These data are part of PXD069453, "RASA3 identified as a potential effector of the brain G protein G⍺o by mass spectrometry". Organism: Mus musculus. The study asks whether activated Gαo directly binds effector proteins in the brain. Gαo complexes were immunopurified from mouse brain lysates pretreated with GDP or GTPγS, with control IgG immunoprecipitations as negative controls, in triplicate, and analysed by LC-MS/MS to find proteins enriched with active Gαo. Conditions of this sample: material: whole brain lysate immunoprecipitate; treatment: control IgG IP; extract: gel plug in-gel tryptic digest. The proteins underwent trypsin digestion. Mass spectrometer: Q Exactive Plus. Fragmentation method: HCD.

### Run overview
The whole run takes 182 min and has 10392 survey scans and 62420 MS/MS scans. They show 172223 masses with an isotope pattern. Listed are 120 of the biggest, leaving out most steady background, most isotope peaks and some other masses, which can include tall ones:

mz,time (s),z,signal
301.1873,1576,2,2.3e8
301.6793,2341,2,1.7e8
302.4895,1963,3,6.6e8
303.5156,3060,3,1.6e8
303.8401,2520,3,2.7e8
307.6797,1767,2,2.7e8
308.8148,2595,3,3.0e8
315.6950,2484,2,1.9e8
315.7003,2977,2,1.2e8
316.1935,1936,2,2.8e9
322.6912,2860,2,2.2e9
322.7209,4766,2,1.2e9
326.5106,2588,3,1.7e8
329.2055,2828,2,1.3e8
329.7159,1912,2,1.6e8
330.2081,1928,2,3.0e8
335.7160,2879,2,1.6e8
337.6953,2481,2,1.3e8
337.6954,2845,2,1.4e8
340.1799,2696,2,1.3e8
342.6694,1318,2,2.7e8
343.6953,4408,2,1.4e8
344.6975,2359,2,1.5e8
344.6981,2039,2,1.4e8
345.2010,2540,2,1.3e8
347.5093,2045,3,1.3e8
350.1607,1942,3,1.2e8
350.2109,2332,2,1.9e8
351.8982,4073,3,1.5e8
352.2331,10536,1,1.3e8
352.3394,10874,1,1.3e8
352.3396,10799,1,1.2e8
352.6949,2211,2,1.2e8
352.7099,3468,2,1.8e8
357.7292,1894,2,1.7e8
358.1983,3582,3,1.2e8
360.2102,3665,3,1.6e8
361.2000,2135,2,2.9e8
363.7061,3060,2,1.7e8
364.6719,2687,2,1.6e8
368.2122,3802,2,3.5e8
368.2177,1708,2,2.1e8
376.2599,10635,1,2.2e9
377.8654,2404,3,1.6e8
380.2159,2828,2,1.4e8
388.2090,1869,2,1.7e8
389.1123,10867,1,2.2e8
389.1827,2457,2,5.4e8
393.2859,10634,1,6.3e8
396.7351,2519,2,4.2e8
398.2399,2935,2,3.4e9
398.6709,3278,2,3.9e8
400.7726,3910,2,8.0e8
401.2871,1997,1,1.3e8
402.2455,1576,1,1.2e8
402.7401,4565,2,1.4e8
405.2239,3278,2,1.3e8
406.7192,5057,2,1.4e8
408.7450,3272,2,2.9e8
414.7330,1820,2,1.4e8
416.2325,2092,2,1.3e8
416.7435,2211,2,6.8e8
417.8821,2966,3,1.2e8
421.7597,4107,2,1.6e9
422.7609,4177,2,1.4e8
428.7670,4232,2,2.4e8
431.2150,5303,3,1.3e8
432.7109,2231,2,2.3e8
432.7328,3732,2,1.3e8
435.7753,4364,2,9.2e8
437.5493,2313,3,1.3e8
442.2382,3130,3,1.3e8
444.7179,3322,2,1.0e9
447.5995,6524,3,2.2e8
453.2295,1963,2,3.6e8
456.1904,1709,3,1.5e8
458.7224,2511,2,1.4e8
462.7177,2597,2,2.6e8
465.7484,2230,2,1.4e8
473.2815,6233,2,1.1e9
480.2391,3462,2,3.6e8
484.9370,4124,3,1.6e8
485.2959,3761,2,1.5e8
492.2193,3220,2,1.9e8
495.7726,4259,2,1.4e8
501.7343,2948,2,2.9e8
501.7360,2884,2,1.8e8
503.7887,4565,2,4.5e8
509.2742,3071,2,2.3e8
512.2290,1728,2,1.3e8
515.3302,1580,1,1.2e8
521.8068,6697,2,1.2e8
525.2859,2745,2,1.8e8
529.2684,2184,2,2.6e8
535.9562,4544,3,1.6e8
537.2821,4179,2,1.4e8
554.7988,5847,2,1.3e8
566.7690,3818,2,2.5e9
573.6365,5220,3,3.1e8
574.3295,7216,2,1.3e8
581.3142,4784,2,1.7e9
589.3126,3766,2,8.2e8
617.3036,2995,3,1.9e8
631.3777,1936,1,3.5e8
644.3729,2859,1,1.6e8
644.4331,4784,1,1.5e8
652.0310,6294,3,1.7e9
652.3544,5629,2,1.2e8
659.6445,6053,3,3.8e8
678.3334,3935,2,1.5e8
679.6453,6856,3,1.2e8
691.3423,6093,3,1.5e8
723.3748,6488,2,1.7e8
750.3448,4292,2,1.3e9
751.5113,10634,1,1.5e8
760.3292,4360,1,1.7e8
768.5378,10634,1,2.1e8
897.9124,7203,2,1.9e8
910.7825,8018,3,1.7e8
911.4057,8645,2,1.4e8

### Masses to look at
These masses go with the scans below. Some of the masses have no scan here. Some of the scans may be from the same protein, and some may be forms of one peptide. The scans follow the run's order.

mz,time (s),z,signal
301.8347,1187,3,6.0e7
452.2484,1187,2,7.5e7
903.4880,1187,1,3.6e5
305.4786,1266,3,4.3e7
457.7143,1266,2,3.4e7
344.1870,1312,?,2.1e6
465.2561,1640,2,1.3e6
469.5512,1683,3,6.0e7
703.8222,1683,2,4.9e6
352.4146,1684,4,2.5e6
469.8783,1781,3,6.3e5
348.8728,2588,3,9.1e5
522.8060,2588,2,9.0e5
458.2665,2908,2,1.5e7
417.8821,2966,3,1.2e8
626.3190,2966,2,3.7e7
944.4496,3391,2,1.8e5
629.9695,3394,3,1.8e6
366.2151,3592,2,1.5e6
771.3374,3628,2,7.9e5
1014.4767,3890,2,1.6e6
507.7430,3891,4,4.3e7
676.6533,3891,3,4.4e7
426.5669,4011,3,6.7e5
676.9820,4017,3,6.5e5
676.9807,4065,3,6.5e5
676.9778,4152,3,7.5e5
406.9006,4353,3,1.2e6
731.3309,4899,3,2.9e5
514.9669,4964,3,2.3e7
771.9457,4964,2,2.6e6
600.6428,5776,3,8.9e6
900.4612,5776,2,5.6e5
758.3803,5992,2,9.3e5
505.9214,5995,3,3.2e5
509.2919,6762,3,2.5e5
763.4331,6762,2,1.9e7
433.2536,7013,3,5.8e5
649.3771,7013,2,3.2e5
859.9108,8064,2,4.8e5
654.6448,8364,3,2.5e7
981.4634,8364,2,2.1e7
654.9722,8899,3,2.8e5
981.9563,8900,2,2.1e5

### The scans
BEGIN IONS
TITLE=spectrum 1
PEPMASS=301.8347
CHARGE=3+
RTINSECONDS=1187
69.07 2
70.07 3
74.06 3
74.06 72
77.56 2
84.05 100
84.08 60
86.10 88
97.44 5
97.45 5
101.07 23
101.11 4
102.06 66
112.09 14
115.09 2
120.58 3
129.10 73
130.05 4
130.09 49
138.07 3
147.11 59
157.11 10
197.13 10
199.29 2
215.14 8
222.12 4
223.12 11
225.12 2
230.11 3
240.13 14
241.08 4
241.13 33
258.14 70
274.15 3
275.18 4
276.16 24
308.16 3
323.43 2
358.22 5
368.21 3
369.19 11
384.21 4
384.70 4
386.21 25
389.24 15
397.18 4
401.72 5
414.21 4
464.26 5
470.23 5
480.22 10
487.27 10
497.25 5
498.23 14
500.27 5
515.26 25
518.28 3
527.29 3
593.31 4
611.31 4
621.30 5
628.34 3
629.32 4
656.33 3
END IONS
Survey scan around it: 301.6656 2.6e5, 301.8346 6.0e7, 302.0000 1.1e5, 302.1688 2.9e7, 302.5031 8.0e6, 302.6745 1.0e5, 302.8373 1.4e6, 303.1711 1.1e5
Annotation:
mz,ion
84.05,immonium E-H2O
86.10,immonium L/I
129.10,y1-H2O
74.06,y1++
258.14,y2-H2O
102.06,immonium E
84.08,immonium K-NH3
147.11,y1
130.09,y1-NH3
241.13,b2-NH3
515.26,b4
386.21,b3
276.16,y2
101.07,immonium Q
389.24,y3
498.23,b4-NH3
112.09,immonium R-NH3
369.19,b3-NH3
487.27,a4
500.27,y4-H2O
358.22,a3
401.72,y6++
497.25,b4-H2O
101.11,immonium K
414.21,internal-RQE
527.29,internal-RQEL
518.28,y4
120.58,b2-H2O++
628.34,b5
368.21,b3-H2O
ID: TRQELEK [near certain]

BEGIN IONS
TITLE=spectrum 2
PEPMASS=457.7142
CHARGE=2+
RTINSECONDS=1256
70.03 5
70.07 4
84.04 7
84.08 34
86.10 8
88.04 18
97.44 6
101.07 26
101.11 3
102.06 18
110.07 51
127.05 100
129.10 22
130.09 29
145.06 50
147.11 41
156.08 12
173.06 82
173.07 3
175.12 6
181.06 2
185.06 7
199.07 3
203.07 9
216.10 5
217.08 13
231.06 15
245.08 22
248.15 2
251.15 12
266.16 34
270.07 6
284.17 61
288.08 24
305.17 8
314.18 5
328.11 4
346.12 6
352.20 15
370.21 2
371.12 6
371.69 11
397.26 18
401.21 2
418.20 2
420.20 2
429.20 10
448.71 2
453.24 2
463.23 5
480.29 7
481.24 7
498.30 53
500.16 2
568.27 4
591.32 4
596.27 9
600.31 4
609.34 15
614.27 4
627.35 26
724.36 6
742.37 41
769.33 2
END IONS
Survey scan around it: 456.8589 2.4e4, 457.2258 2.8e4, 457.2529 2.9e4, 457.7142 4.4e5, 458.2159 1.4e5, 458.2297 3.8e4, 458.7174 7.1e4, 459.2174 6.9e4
Annotation:
mz,ion
173.06,b2
284.17,y2
498.30,y4
110.07,immonium H
145.06,a2
742.37,y6
147.11,y1
84.08,immonium K-NH3
266.16,y2-H2O
130.09,y1-NH3
627.35,y5
288.08,b3
245.08,internal-DE
129.10,y1-H2O
88.04,immonium D
102.06,immonium E
397.26,y3
231.06,internal-DD
352.20,internal-TLH
609.34,y5-H2O
217.08,internal-DE-CO
251.15,internal-LH
371.69,y6++
429.20,y7++
203.07,internal-DD-CO
86.10,immonium L/I
305.17,y5-H2O++
84.04,immonium E-H2O
481.24,internal-ETLH
480.29,y4-H2O
270.07,b3-H2O
346.12,internal-DET
724.36,y6-H2O
314.18,y5++
328.11,internal-DET-H2O
101.11,immonium K
448.71,prec-H2O++
500.16,b5-H2O
420.20,y7-H2O++
ID: GDDETLHK [near certain]

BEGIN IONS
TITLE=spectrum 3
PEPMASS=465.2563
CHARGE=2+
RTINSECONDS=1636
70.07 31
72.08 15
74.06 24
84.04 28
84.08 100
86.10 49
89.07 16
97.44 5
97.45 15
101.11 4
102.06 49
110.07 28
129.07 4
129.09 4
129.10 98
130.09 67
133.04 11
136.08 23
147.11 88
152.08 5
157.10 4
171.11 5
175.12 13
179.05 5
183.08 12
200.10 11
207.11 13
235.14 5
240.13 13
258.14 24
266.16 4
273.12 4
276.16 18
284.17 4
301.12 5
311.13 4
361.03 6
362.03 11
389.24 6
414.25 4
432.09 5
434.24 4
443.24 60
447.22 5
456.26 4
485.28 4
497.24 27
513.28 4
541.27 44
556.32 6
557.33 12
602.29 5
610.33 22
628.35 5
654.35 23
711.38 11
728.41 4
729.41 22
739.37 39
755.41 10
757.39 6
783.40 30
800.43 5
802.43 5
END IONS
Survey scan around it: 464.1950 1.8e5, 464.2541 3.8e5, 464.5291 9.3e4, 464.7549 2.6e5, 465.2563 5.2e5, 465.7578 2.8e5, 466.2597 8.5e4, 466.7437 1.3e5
Compared with scan 1, the neutral mass is about 26.02 Da heavier. The peaks in common include scan 1's y1, y2 and y3. Moved by the same mass: scan 1's b4 to 541.27, b5 to 654.35.
Annotation:
mz,ion
84.08,immonium K-NH3
129.10,y1-H2O
147.11,y1
130.09,y1-NH3
86.10,immonium L/I
102.06,immonium E
541.27,b4
783.40,b6
84.04,immonium E-H2O
258.14,y2-H2O
74.06,immonium T
654.35,b5
276.16,y2
755.41,a6
389.24,y3
266.16,b2-H2O
284.17,b2
101.11,immonium K
513.28,a4
ID: (+26.02)-TRQELEK [likely]

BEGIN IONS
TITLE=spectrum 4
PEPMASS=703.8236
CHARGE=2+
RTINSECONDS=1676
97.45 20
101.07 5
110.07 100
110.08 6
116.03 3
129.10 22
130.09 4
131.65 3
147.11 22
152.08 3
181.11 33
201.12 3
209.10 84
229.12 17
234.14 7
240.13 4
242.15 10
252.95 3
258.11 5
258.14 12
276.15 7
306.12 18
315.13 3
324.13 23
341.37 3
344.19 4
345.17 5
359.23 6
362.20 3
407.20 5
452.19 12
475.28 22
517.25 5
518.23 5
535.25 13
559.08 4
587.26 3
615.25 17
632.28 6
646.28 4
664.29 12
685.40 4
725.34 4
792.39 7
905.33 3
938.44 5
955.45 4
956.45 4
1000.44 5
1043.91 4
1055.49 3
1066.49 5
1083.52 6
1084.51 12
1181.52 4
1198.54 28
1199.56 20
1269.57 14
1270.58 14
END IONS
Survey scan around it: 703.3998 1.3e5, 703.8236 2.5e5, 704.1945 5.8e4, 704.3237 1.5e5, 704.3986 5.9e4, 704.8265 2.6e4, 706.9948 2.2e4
Annotation:
mz,ion
110.07,immonium H
209.10,b2
181.11,a2
1198.54,y9
324.13,b3
129.10,y1-H2O
147.11,y1
306.12,b3-H2O
615.25,b5
1270.58,y10 isotope
1269.57,y10
535.25,y4
258.14,y2-H2O
664.29,y5
452.19,b4
276.15,y2
792.39,y6
1083.52,y8
1066.49,y8-NH3
101.07,immonium Q
407.20,y3
517.25,y4-H2O
258.11,internal-EQ
938.44,y7-NH3
1000.44,b8
518.23,y4-NH3
646.28,y5-H2O
956.45,y7 isotope
955.45,y7
1181.52,y9-NH3
130.09,y1-NH3
725.34,b6-H2O
315.13,internal-ADQ
ID: HADQYKEQMEK [near certain]

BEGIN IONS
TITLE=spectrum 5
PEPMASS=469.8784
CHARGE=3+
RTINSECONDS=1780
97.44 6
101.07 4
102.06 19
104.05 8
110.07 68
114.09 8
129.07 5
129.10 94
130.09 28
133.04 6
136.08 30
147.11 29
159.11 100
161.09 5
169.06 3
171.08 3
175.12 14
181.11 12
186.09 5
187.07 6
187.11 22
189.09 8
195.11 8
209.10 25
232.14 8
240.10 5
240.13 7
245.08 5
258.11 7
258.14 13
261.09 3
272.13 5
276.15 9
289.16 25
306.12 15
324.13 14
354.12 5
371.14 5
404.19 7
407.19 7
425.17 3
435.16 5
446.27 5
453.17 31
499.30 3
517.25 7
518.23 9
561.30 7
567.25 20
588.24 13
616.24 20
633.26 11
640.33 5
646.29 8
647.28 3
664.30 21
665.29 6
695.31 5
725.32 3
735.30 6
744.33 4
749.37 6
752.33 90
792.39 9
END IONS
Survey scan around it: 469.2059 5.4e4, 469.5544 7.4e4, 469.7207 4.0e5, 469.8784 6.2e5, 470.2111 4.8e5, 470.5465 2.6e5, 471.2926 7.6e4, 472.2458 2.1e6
Compared with scan 4, the neutral mass is about 0.98 Da heavier. Shared peaks include that scan's b2, b3, y1, y2, y3, y5 and y6. Shifted by that mass: scan 4's b4 to 453.17, b5 to 616.24.
Annotation:
mz,ion
129.10,y1-H2O
110.07,immonium H
453.17,b4
136.08,immonium Y
147.11,y1
130.09,y1-NH3
209.10,b2
664.30,y5
616.24,b5
102.06,immonium E
306.12,b3-H2O
324.13,b3
258.14,y2-H2O
588.24,a5
181.11,a2
276.15,y2
518.23,y4-NH3
792.39,y6
104.05,immonium M
646.29,y5-H2O
517.25,y4-H2O
407.19,y3
435.16,b4-H2O
744.33,b6
101.07,immonium Q
425.17,a4
ID: HADQ(+0.98)YKEQMEK [near certain]

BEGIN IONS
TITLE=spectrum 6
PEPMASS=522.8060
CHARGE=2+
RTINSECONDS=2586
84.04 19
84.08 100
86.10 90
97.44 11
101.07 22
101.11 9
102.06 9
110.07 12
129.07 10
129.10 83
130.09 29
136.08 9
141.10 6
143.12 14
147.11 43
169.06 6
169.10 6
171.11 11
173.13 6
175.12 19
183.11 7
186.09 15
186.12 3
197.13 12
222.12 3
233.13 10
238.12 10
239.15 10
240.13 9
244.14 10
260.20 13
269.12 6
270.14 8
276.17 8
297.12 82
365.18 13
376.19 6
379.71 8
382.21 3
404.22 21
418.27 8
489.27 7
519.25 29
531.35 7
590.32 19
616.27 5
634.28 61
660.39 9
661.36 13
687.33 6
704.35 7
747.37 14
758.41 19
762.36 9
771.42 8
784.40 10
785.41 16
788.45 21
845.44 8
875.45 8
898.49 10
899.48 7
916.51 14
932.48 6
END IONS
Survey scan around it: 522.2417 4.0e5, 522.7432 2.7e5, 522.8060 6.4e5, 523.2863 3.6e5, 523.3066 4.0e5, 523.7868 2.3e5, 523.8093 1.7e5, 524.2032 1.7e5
Annotation:
mz,ion
84.08,immonium K-NH3
86.10,immonium L/I
129.10,y1-H2O
147.11,y1
130.09,y1-NH3
101.07,immonium Q
788.45,y7
84.04,immonium Q-NH3
785.41,b7
916.51,y8
260.20,y2
898.49,b8
239.15,b2-H2O
240.13,b2-NH3
660.39,y6
101.11,a1
771.42,y7-NH3
418.27,y4
531.35,y5
899.48,y8-NH3
ID: KQQQ(+0.98)LSALK [near certain]

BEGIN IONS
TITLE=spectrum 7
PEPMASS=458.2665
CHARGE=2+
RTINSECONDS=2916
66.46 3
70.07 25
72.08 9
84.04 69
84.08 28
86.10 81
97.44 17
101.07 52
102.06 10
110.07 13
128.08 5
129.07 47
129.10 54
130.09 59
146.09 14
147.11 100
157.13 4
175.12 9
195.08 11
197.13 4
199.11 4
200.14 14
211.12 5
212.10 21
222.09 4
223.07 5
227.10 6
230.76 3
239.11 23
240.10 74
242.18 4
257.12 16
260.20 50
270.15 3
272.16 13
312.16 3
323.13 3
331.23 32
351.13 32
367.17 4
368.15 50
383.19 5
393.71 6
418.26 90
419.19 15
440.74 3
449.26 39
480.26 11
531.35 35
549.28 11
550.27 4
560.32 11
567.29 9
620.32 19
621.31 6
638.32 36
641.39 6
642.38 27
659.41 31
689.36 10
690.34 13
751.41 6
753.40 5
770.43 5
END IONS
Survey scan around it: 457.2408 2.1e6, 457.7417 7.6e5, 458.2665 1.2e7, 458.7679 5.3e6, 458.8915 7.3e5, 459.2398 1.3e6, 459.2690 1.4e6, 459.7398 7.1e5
Compared with scan 6, this peptide measures about 129.08 Da lighter. Recurring here: that scan's y1, y2, y4 and y5.
Annotation:
mz,ion
147.11,y1
418.26,y4
86.10,immonium L/I
240.10,b2-NH3
84.04,immonium Q-NH3
130.09,y1-NH3
129.10,y1-H2O
101.07,a1
260.20,y2
368.15,b3-NH3
449.26,prec-H2O++
638.32,b6-H2O
531.35,y5
331.23,y3
659.41,y6
84.08,immonium K-NH3
642.38,y6-NH3
239.11,b2-H2O
257.12,b2
272.16,internal-LSA
480.26,b4-H2O
567.29,b5-H2O
641.39,y6-H2O
751.41,b7-H2O
367.17,b3-H2O
242.18,y2-H2O
ID: QQQLSALK [near certain]

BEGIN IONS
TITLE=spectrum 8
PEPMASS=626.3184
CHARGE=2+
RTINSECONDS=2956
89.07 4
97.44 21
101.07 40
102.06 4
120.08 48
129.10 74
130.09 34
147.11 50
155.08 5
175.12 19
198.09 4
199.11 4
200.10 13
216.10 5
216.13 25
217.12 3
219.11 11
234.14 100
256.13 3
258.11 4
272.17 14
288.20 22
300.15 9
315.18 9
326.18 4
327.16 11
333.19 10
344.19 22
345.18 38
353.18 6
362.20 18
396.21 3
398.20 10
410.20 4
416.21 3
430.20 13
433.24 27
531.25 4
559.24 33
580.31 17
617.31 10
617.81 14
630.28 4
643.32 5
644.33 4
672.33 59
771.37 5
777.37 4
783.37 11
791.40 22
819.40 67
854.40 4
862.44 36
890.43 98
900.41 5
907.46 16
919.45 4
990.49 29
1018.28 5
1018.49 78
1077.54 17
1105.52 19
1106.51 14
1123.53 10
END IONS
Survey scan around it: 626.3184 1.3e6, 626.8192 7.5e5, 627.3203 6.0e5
Annotation:
mz,ion
234.14,y2
890.43,b8
1018.49,b9
129.10,y1-H2O
819.40,b7
672.33,b6
147.11,y1
120.08,immonium F
101.07,immonium Q
345.18,y3-NH3
862.44,a8
130.09,y1-NH3
559.24,b5
990.49,a9
433.24,y4
216.13,y2-H2O
344.19,y3-H2O
791.40,a7
1105.52,b10
362.20,y3
580.31,y5
617.81,prec-NH3++
200.10,internal-AQ
430.20,b4
219.11,internal-FA
617.31,prec-H2O++
315.18,b3
216.10,internal-QS
531.25,a5
102.06,immonium E
198.09,internal-QS-H2O
410.20,b7++
919.45,y8-H2O
217.12,y2-NH3
416.21,y4-NH3
ID: ASRDEIFAQSK [near certain]

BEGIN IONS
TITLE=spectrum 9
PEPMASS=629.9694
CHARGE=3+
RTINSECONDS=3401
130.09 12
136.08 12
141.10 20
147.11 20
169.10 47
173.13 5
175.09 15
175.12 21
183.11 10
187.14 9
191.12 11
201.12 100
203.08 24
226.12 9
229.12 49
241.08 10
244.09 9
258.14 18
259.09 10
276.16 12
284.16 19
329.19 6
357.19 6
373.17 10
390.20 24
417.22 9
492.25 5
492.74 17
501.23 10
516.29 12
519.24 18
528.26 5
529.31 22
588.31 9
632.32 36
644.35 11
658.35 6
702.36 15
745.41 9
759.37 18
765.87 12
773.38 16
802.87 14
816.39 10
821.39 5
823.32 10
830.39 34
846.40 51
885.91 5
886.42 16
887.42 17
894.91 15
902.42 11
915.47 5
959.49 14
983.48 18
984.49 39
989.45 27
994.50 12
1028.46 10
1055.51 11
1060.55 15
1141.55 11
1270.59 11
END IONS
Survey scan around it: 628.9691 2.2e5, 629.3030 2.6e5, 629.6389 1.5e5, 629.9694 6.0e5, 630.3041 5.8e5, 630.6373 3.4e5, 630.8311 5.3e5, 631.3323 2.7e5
Annotation:
mz,ion
201.12,a2
229.12,b2
632.32,y5
830.39,y13++
390.20,y3
147.11,y1
519.24,y4
258.14,y2-H2O
894.91,y14++
130.09,y1-NH3
276.16,y2
765.87,y12++
373.17,y3-NH3
501.23,y4-H2O
745.41,y6
885.91,y14-H2O++
821.39,y13-H2O++
ID: VEEEEERNQILQ(+0.98)NEK [very likely]

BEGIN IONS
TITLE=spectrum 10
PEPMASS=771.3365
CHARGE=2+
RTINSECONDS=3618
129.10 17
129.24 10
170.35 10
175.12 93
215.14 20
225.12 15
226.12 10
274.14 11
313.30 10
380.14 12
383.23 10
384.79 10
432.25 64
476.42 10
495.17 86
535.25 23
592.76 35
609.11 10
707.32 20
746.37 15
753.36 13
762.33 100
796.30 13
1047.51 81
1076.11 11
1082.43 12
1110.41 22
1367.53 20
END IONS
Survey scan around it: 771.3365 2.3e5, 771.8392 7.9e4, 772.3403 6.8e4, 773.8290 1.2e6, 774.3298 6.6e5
Annotation:
mz,ion
762.33,prec-H2O++
175.12,y1
495.17,b4
1047.51,y10
432.25,y4
1110.41,b10
1367.53,b13
746.37,y7
796.30,b7
380.14,b3
ID: ELDDATEANEGLSR with a sodium ion in place of a proton (+21.982 Da); the site is not settled [toss-up]

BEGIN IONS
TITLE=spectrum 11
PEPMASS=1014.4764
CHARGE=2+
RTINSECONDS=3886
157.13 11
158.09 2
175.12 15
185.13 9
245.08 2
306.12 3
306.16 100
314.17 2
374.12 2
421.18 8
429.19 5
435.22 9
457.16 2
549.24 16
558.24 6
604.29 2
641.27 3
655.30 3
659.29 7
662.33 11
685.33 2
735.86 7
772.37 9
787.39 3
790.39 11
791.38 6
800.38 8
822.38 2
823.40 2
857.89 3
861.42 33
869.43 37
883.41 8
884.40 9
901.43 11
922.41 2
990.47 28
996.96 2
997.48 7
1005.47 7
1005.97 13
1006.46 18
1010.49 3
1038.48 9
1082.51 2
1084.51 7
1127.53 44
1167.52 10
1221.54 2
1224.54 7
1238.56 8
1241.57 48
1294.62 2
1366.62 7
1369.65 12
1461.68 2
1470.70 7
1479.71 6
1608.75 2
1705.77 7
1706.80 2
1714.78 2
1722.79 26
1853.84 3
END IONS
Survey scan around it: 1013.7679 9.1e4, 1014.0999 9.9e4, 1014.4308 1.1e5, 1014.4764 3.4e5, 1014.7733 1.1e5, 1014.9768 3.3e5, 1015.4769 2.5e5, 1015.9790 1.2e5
Annotation:
mz,ion
306.16,y2
1241.57,y10
1127.53,y9
861.42,y7
990.47,y8
1722.79,b15
549.24,y4
175.12,y1
1005.97,prec-NH3++
1369.65,y11
901.43,b8
157.13,a2
662.33,y5
790.39,y6
1167.52,b10
1038.48,b9
185.13,b2
772.37,y6-H2O
884.40,b8-NH3
800.38,y13++
421.18,y3
1238.56,b11
883.41,b8-H2O
1705.77,b15-NH3
1005.47,prec-H2O++
1224.54,y10-NH3
1366.62,b12
1470.70,y12
659.29,b6
735.86,y12++
558.24,b5
1479.71,b13
791.38,y13-H2O++
429.19,b4
857.89,y14++
1010.49,a9
1853.84,b16
787.39,b7
641.27,b6-H2O
922.41,y15++
1461.68,b13-H2O
685.33,y11++
1714.78,y14
314.17,b3
245.08,internal-ED
1221.54,b11-NH3
374.12,internal-EDE
158.09,y1-NH3
ID: ALEDETKNHEAQIQDMR [near certain]

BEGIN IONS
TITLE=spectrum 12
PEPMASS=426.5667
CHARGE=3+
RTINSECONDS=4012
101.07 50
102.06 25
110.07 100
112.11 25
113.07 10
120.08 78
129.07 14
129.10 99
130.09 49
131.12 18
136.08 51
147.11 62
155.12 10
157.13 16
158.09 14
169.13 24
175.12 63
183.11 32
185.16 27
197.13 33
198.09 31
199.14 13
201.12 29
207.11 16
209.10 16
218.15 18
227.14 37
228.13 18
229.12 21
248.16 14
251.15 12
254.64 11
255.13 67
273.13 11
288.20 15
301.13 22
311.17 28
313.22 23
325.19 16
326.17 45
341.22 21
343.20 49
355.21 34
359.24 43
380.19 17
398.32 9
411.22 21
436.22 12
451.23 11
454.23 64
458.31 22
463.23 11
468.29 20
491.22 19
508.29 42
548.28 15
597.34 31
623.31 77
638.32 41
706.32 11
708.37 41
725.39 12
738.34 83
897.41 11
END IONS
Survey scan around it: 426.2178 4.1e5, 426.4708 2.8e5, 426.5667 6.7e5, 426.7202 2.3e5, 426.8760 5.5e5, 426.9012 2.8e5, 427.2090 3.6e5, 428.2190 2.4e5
Annotation:
mz,ion
110.07,immonium H
129.10,y1-H2O
255.13,b2
454.23,b4
147.11,y1
101.07,immonium Q
130.09,y1-NH3
326.17,b3
708.37,y6-NH3
227.14,a2
355.21,y3
597.34,y5
201.12,y2-NH3
102.06,immonium E
112.11,a1
468.29,y4
218.15,y2
380.19,internal-ELH
725.39,y6
436.22,b4-H2O
451.23,internal-ELHA
ID: (+26.02)-LDAQVQELHAK [very likely]

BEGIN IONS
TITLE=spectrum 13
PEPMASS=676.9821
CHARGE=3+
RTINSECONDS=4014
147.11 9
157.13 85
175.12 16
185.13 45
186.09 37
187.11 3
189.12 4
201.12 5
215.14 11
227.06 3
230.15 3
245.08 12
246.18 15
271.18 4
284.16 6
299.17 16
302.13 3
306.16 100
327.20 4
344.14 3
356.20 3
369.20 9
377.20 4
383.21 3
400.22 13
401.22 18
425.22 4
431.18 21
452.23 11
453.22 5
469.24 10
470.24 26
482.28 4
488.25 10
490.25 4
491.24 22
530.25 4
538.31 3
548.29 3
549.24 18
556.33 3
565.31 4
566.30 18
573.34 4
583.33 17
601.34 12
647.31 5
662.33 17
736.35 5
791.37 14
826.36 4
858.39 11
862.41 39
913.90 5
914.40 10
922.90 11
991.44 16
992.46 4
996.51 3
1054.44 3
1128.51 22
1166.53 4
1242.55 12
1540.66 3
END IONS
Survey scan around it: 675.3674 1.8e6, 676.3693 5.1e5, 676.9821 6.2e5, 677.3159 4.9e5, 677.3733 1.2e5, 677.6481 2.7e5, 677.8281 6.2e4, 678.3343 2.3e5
Compared with scan 11, the neutral mass is about 0.99 Da heavier. The peaks in common include that scan's b2, y1, y2, y4 and y5. Moved by the same mass: that scan's y6 to 791.37, y7 to 862.41, y8 to 991.44, y9 to 1128.51, y10 to 1242.55.
Annotation:
mz,ion
306.16,y2
157.13,a2
185.13,b2
862.41,y7
1128.51,y9
549.24,y4
662.33,y5
175.12,y1
991.44,y8
791.37,y6
245.08,internal-ED
1242.55,y10
858.39,y14++
922.90,y15++
914.40,y15-NH3++
736.35,y12++
913.90,y15-H2O++
230.15,internal-TK
227.06,internal-ED-H2O
ID: ALEDETKNHEAQ(+0.98)IQDMR [near certain]

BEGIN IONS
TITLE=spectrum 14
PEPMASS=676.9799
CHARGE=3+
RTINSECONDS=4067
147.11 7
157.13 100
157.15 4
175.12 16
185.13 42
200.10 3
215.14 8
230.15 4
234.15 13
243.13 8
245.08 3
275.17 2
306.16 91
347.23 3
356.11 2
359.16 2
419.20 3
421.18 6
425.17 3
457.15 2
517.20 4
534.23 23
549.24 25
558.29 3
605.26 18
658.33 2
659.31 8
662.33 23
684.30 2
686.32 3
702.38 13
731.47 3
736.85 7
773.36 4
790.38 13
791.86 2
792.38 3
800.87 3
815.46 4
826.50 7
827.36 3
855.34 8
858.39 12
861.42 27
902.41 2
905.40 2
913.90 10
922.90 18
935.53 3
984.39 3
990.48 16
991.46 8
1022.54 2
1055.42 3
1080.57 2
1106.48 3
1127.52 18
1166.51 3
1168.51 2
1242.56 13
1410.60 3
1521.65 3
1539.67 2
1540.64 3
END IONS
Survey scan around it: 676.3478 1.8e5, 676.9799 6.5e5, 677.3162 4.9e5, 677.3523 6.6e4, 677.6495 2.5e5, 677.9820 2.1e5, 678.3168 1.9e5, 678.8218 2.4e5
Same precursor as scan 13. A modification may sit on another residue here, which would move the fragments between the two sites. Shared peaks include scan 13's b2, y1, y2, y4, y5, y10, y14++ and y15++.
Annotation:
mz,ion
157.13,a2
306.16,y2
185.13,b2
861.42,y7
549.24,y4
662.33,y5
1127.52,y9
922.90,y15++
175.12,y1
990.48,y8
790.38,y6
1242.56,y10
858.39,y14++
913.90,y15-H2O++
243.13,internal-LE
215.14,internal-LE-CO
421.18,y3
230.15,internal-TK
773.36,y6-NH3
245.08,internal-ED
200.10,internal-AQ
800.87,y13++
1168.51,b10
902.41,b8
684.30,b12++
791.86,y13-H2O++
ID: ALEDETKN(+0.98)HEAQIQDMR [near certain]

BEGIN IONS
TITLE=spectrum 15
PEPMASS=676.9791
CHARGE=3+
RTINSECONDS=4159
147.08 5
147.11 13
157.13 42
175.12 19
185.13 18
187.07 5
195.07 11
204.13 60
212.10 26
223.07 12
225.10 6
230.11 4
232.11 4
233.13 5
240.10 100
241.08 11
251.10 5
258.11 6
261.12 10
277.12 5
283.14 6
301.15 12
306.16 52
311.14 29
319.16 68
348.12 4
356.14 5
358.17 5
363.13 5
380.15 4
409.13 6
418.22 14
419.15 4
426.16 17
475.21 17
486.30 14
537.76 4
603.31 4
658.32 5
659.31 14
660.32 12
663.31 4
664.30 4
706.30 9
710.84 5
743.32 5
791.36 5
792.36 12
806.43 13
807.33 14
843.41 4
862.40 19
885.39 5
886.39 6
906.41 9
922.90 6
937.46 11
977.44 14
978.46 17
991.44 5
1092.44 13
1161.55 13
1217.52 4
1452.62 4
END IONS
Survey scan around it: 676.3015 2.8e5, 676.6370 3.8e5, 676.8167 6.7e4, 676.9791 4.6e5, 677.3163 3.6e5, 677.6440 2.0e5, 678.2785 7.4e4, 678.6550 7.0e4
Same precursor as scan 14, but 2 min later. A modification may sit on another residue here, which would move the fragments between the two sites. The peaks in common include scan 14's b2, y1, y2 and y15++.
Annotation:
mz,ion
306.16,y2
157.13,a2
862.40,y7
175.12,y1
185.13,b2
792.36,y13-NH3++
922.90,y15++
991.44,y8
791.36,y6
663.31,y5
ID: ALEDETKNHEAQIQ(+0.98)DMR [likely]

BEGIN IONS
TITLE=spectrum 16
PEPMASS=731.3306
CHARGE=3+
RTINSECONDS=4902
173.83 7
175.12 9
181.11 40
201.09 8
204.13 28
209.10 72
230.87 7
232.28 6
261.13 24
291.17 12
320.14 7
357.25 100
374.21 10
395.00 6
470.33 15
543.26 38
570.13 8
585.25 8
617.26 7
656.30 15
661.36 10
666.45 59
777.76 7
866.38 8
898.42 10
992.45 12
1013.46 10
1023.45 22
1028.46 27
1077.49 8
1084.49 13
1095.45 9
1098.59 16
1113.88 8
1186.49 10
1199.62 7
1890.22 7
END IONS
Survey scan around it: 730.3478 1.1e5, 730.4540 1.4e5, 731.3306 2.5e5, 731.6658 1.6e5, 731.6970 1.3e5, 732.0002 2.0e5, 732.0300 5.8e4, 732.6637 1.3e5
Annotation:
mz,ion
209.10,b2
181.11,a2
204.13,y2
1023.45,b19++
1084.49,y11
291.17,y3
992.45,y18++
1013.46,y10
898.42,y9
374.21,y8++
866.38,b7
320.14,b3-H2O
ID: HAEQERDELADEIANSASGK plus a sodium ion in place of a proton (+21.982 Da), site not determined [toss-up]

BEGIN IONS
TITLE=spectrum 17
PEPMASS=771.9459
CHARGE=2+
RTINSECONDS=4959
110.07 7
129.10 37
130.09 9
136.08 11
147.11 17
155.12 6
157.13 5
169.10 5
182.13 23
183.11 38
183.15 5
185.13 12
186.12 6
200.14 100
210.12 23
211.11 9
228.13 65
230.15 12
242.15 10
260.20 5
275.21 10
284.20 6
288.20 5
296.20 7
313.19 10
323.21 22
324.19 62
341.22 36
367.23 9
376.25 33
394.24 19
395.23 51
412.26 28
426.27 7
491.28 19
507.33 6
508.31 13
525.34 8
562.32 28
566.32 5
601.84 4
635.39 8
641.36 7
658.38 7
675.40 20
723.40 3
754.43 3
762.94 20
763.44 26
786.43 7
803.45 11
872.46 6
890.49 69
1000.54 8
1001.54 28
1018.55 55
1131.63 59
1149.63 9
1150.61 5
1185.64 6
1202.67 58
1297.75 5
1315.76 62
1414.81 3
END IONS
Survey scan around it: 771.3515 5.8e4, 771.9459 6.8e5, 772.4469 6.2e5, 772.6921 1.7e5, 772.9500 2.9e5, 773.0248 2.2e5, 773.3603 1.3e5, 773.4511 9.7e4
Annotation:
mz,ion
200.14,a2
890.49,y8
228.13,b2
1315.76,y12
324.19,b3-NH3
1131.63,y10
1202.67,y11
1018.55,y9
395.23,b4-NH3
129.10,y1-H2O
341.22,b3
376.25,y3
412.26,b4
562.32,y5
763.44,prec-H2O++ isotope
210.12,b2-H2O
323.21,b3-H2O
762.94,prec-H2O++
675.40,y6
394.24,b4-H2O
491.28,y4
147.11,y1
508.31,b5-NH3
230.15,internal-TK
185.13,internal-LA
275.21,y2
313.19,internal-ALQ
242.15,internal-LQ
130.09,y1-NH3
1149.63,b11-H2O
211.11,b2-NH3
525.34,b5
1000.54,y9-H2O
635.39,b6-H2O
658.38,y12++
426.27,internal-LALQ
786.43,y7-NH3
507.33,b5-H2O
1185.64,y11-NH3
284.20,internal-VLA
157.13,internal-LA-CO
1150.61,b11-NH3
1297.75,y12-H2O
566.32,y10++
601.84,y11++
1414.81,y13
723.40,b7-NH3
ID: QVLALQSQLADTKK [near certain]

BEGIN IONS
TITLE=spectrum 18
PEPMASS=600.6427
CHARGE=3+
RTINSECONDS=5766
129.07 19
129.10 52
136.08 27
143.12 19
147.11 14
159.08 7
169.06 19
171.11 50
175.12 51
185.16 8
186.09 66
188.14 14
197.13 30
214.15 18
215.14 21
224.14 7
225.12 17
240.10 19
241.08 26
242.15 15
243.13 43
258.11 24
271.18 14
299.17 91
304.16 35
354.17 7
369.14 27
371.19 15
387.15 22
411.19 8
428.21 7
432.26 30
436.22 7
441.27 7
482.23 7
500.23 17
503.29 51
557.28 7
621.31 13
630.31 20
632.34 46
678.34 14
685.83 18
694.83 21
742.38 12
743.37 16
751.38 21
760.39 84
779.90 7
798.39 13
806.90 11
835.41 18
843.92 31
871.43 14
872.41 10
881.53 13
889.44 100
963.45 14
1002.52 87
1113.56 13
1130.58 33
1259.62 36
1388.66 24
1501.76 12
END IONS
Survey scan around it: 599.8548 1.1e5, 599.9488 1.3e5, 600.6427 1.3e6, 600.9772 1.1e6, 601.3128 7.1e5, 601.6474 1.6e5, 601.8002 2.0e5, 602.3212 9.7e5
Annotation:
mz,ion
889.44,y7
299.17,b3
1002.52,y8
760.39,y6
186.09,internal-GQ
175.12,y1
503.29,y4
171.11,b2
632.34,y5
243.13,internal-LE
1259.62,y10
304.16,y2
1130.58,y9
843.92,y14++
432.26,y3
369.14,internal-EEQ-H2O
258.11,internal-EQ
1388.66,y11
387.15,internal-EEQ
751.38,y12++
694.83,y11++
215.14,internal-LE-CO
630.31,y10++
143.12,a2
240.10,internal-EQ-H2O
835.41,y14-NH3++
214.15,internal-QL-CO
685.83,y11-H2O++
225.12,internal-LE-H2O
500.23,internal-QLEE
743.37,y6-NH3
371.19,internal-QLE
242.15,internal-QL
271.18,a3
871.43,y7-H2O
621.31,y10-H2O++
798.39,b7
742.38,y6-H2O
1501.76,y12
806.90,y13-NH3++
872.41,y7-NH3
428.21,internal-GQLE
557.28,y9-NH3++
436.22,y7-H2O++
ID: IGQLEEQLEQEAKER [near certain]

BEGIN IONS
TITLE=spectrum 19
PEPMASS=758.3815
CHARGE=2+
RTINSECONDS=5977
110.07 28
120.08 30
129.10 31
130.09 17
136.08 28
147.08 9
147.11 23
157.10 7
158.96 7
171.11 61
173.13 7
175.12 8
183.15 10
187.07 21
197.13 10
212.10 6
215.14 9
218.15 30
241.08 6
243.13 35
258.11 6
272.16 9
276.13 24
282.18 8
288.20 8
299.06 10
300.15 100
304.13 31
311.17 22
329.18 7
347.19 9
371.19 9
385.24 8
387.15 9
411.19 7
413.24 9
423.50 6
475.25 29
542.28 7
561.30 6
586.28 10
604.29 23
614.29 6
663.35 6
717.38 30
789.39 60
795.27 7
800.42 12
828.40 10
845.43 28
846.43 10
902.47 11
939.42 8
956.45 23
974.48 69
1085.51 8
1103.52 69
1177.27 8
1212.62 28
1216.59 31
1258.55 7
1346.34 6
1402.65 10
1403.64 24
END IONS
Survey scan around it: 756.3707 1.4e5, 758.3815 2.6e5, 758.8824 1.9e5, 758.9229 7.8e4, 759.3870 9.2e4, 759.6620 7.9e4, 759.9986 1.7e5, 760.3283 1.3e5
Annotation:
mz,ion
300.15,b3
1103.52,y9
974.48,y8
171.11,b2
243.13,internal-Q(+0.98)L
1216.59,y10
129.10,y1-H2O
218.15,y2
717.38,y6
475.25,y4
845.43,y7
147.11,y1
604.29,y5
187.07,internal-GQ(+0.98)
130.09,y1-NH3
586.28,y5-H2O
413.24,b4
387.15,internal-EEQ
215.14,internal-Q(+0.98)L-CO
347.19,y3
371.19,internal-EQL
272.16,a3
1085.51,y9-H2O
385.24,a4
542.28,b5
329.18,y3-H2O
258.11,internal-EQ
ID: IGQ(+0.98)LEEQLEQEAK [near certain]

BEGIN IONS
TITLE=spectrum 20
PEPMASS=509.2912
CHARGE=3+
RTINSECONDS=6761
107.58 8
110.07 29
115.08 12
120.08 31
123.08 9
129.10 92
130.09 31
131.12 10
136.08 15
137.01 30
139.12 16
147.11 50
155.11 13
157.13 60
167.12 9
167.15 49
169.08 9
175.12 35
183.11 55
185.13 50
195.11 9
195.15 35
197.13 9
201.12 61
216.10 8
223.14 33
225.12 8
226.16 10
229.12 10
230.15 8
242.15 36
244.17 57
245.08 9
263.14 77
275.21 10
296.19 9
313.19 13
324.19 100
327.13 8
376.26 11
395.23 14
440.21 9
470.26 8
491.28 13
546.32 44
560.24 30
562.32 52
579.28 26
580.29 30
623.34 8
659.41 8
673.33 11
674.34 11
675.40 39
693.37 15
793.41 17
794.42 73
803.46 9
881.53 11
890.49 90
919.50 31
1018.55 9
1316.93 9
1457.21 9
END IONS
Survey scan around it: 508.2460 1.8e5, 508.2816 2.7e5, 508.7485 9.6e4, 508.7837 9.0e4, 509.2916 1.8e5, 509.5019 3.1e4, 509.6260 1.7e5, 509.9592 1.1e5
Against scan 17, this peptide measures about 17.03 Da lighter. Recurring here: scan 17's y1, y2, y3, y4, y5, y6, y8 and y9. Shifted by that mass: that scan's b3 to 324.19, b4 to 395.23.
Annotation:
mz,ion
324.19,b3
129.10,y1-H2O
890.49,y8
183.11,a2
562.32,y5
147.11,y1
675.40,y6
130.09,y1-NH3
395.23,b4
491.28,y4
313.19,internal-ALQ
376.26,y3
275.21,y2
296.19,a3
1018.55,y9
803.46,y7
ID: (-17.03)-QVLALQSQLADTKK [near certain]

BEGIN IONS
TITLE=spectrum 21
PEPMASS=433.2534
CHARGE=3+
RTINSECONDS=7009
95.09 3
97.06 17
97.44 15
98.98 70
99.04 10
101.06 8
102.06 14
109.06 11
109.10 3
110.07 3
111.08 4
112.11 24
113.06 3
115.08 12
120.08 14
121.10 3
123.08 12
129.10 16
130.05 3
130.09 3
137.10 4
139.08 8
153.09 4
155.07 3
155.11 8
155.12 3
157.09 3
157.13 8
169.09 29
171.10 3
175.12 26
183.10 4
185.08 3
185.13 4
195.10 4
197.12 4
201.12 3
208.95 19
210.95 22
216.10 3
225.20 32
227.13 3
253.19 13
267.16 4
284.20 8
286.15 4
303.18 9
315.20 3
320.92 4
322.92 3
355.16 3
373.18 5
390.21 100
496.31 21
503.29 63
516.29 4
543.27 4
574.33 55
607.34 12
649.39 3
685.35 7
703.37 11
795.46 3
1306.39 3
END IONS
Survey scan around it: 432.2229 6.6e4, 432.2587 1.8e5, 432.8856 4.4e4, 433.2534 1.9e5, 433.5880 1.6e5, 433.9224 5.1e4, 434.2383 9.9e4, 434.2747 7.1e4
Annotation:
mz,ion
390.21,y3
503.29,y4
574.33,y5
225.20,a2
175.12,y1
112.11,a1
496.31,b4
102.06,immonium E
253.19,b2
703.37,y6
303.18,y2
157.13,internal-AL-CO
373.18,y3-NH3
286.15,y2-NH3
185.13,internal-AL
201.12,internal-LS
795.46,b7
216.10,internal-SQ
ID: (+26.02)-LLKDVEALSQR [very likely]

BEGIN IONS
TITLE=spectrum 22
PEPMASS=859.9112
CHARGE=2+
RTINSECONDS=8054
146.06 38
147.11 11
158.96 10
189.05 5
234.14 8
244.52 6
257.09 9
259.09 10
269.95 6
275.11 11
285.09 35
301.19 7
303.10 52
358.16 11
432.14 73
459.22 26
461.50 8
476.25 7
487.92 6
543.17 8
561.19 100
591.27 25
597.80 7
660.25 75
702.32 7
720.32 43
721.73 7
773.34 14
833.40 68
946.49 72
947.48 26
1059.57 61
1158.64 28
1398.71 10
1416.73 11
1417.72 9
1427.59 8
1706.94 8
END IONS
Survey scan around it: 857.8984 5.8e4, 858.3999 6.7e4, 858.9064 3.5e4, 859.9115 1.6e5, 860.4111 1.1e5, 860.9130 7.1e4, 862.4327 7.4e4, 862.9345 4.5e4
Annotation:
mz,ion
561.19,b4
660.25,b5
432.14,b3
946.49,y8
833.40,y7
1059.57,y9
303.10,b2
720.32,y6
146.06,a1
285.09,b2-H2O
1158.64,y10
459.22,y4-NH3
591.27,y5
773.34,b6
147.11,y1
358.16,internal-EEV
275.11,a2
1416.73,y12
1398.71,y12-H2O
259.09,internal-EE
543.17,b4-H2O
234.14,y2
476.25,y4
ID: (+42.01)-MEEEVLLLEDQNSK [likely]

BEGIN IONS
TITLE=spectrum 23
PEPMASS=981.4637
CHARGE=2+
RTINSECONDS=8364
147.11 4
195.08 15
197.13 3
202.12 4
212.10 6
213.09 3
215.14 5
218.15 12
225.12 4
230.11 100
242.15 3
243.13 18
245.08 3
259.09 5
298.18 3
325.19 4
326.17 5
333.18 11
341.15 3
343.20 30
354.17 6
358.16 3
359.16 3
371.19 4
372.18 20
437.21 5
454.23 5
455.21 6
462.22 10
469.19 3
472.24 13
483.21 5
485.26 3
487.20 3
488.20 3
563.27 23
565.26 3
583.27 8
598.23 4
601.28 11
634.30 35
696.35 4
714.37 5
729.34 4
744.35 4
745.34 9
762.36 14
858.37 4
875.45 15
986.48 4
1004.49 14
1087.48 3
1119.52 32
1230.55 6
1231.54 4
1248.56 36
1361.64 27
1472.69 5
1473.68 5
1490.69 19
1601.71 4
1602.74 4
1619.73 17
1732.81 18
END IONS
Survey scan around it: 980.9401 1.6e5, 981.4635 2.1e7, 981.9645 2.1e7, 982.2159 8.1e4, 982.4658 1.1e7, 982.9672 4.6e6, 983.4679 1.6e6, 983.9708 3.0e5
Annotation:
mz,ion
230.11,b2
1248.56,y11
634.30,y6
1119.52,y10
343.20,b3
1361.64,y12
563.27,y5
372.18,internal-LEE
1490.69,y13
243.13,internal-LE
1732.81,y15
1619.73,y14
875.45,y8
762.36,y7
1004.49,y9
472.24,b4
218.15,y2
601.28,b5
333.18,y3
462.22,y4
745.34,y7-NH3
583.27,b5-H2O
212.10,b2-H2O
354.17,internal-LEE-H2O
1230.55,y11-H2O
455.21,b4-NH3
714.37,b6
454.23,b4-H2O
259.09,internal-EE
1472.69,y13-H2O
326.17,b3-NH3
215.14,internal-LE-CO
325.19,b3-H2O
202.12,a2
1601.71,y14-H2O
371.19,internal-QLE
986.48,y9-H2O
1231.54,y11-NH3
147.11,y1
696.35,b6-H2O
225.12,internal-LE-H2O
744.35,y7-H2O
358.16,internal-LED
485.26,internal-LEEL
487.20,internal-ELED
1087.48,b9
242.15,internal-QL
213.09,b2-NH3
245.08,internal-ED
ID: TQLEELEDELQATEDAK [near certain]

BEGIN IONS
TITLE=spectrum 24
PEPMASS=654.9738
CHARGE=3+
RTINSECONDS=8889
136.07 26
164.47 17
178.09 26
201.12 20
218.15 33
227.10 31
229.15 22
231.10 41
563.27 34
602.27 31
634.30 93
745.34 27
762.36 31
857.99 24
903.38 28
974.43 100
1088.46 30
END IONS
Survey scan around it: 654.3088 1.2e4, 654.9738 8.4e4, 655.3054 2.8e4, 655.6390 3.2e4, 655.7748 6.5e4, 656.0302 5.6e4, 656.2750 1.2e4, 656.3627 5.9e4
Relative to scan 23, this peptide measures about 0.99 Da heavier. The peaks in common include scan 23's y2, y5, y6 and y7. Moved by the same mass: scan 23's b2 to 231.10, b5 to 602.27, b9 to 1088.46.
Annotation:
mz,ion
634.30,y6
231.10,b2
563.27,y5
218.15,y2
602.27,b5
762.36,y7
1088.46,b9
201.12,y2-NH3
ID: TQ(+0.98)LEELEDELQATEDAK [very likely]

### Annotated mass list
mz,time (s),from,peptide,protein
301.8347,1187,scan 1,TRQELEK,Myh10
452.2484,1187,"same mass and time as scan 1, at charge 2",TRQELEK,Myh10
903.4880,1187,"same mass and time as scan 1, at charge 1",TRQELEK,Myh10
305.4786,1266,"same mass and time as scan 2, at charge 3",GDDETLHK,Myh10
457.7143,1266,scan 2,GDDETLHK,Myh10
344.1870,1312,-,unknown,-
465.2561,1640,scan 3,(+26.02)-TRQELEK (uncertain),"Myh10, if the peptide is right"
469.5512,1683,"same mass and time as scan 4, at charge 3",HADQYKEQMEK,Myh10
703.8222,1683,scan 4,HADQYKEQMEK,Myh10
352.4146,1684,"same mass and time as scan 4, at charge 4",HADQYKEQMEK,Myh10
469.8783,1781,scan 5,HADQ(+0.98)YKEQMEK,Myh10
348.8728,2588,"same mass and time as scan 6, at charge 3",KQQQ(+0.98)LSALK,Myh10
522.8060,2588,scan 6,KQQQ(+0.98)LSALK,Myh10
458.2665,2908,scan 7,QQQLSALK,Myh10
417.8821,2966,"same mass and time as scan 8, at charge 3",ASRDEIFAQSK,Myh10
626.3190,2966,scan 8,ASRDEIFAQSK,Myh10
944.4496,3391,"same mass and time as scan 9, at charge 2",VEEEEERNQILQ(+0.98)NEK,Myh10
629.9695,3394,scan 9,VEEEEERNQILQ(+0.98)NEK,Myh10
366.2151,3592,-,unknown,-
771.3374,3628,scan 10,ELDDATEANEGLSR with a sodium ion in place of a proton (+21.982 Da) (unlocalised) (only a guess),"Myh10, if the peptide is right"
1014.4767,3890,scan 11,ALEDETKNHEAQIQDMR,Myh10
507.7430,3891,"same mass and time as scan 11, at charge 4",ALEDETKNHEAQIQDMR,Myh10
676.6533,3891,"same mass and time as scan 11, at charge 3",ALEDETKNHEAQIQDMR,Myh10
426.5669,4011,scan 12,(+26.02)-LDAQVQELHAK,Myh10
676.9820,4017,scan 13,ALEDETKNHEAQ(+0.98)IQDMR,Myh10
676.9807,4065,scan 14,ALEDETKN(+0.98)HEAQIQDMR,Myh10
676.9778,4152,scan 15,ALEDETKNHEAQIQ(+0.98)DMR (uncertain),"Myh10, if the peptide is right"
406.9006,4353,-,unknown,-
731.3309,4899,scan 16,HAEQERDELADEIANSASGK + a sodium ion in place of a proton (+21.982 Da) (site open) (only a guess),"Myh10, if the peptide is right"
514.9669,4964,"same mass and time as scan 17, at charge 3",QVLALQSQLADTKK,Myh10
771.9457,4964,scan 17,QVLALQSQLADTKK,Myh10
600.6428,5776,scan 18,IGQLEEQLEQEAKER,Myh10
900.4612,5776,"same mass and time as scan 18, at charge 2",IGQLEEQLEQEAKER,Myh10
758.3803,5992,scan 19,IGQ(+0.98)LEEQLEQEAK,Myh10
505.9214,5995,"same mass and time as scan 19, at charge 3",IGQ(+0.98)LEEQLEQEAK,Myh10
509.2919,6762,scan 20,(-17.03)-QVLALQSQLADTKK,Myh10
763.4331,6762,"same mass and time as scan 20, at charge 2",(-17.03)-QVLALQSQLADTKK,Myh10
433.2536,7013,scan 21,(+26.02)-LLKDVEALSQR,Myh10
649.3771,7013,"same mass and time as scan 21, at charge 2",(+26.02)-LLKDVEALSQR,Myh10
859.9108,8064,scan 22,(+42.01)-MEEEVLLLEDQNSK (uncertain),"Myh10, if the peptide is right"
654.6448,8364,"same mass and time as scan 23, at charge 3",TQLEELEDELQATEDAK,Myh10 (or a close relative)
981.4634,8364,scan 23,TQLEELEDELQATEDAK,Myh10 (or a close relative)
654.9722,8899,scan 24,TQ(+0.98)LEELEDELQATEDAK,Myh10 (or a close relative)
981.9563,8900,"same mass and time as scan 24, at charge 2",TQ(+0.98)LEELEDELQATEDAK,Myh10 (or a close relative)

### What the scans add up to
- Scans 1, 2, 4, 5, 6, 7, 8, 9, 11, 12, 13, 14, 17, 18, 19, 20, 21, 23 and 24: 14 peptides of Myosin-10 (Myh10, Q61879). These scans cover residues 809-817, 931-945, 1049-1055, 1099-1106, 1182-1198, 1257-1267, 1365-1378, 1397-1407, 1546-1562, 1666-1676, 1823-1837 and 1864-1874 of its 1976 residues. 1 of the peptides could also come from a close relative. Scans 3, 10, 15, 16 and 22 may belong here too.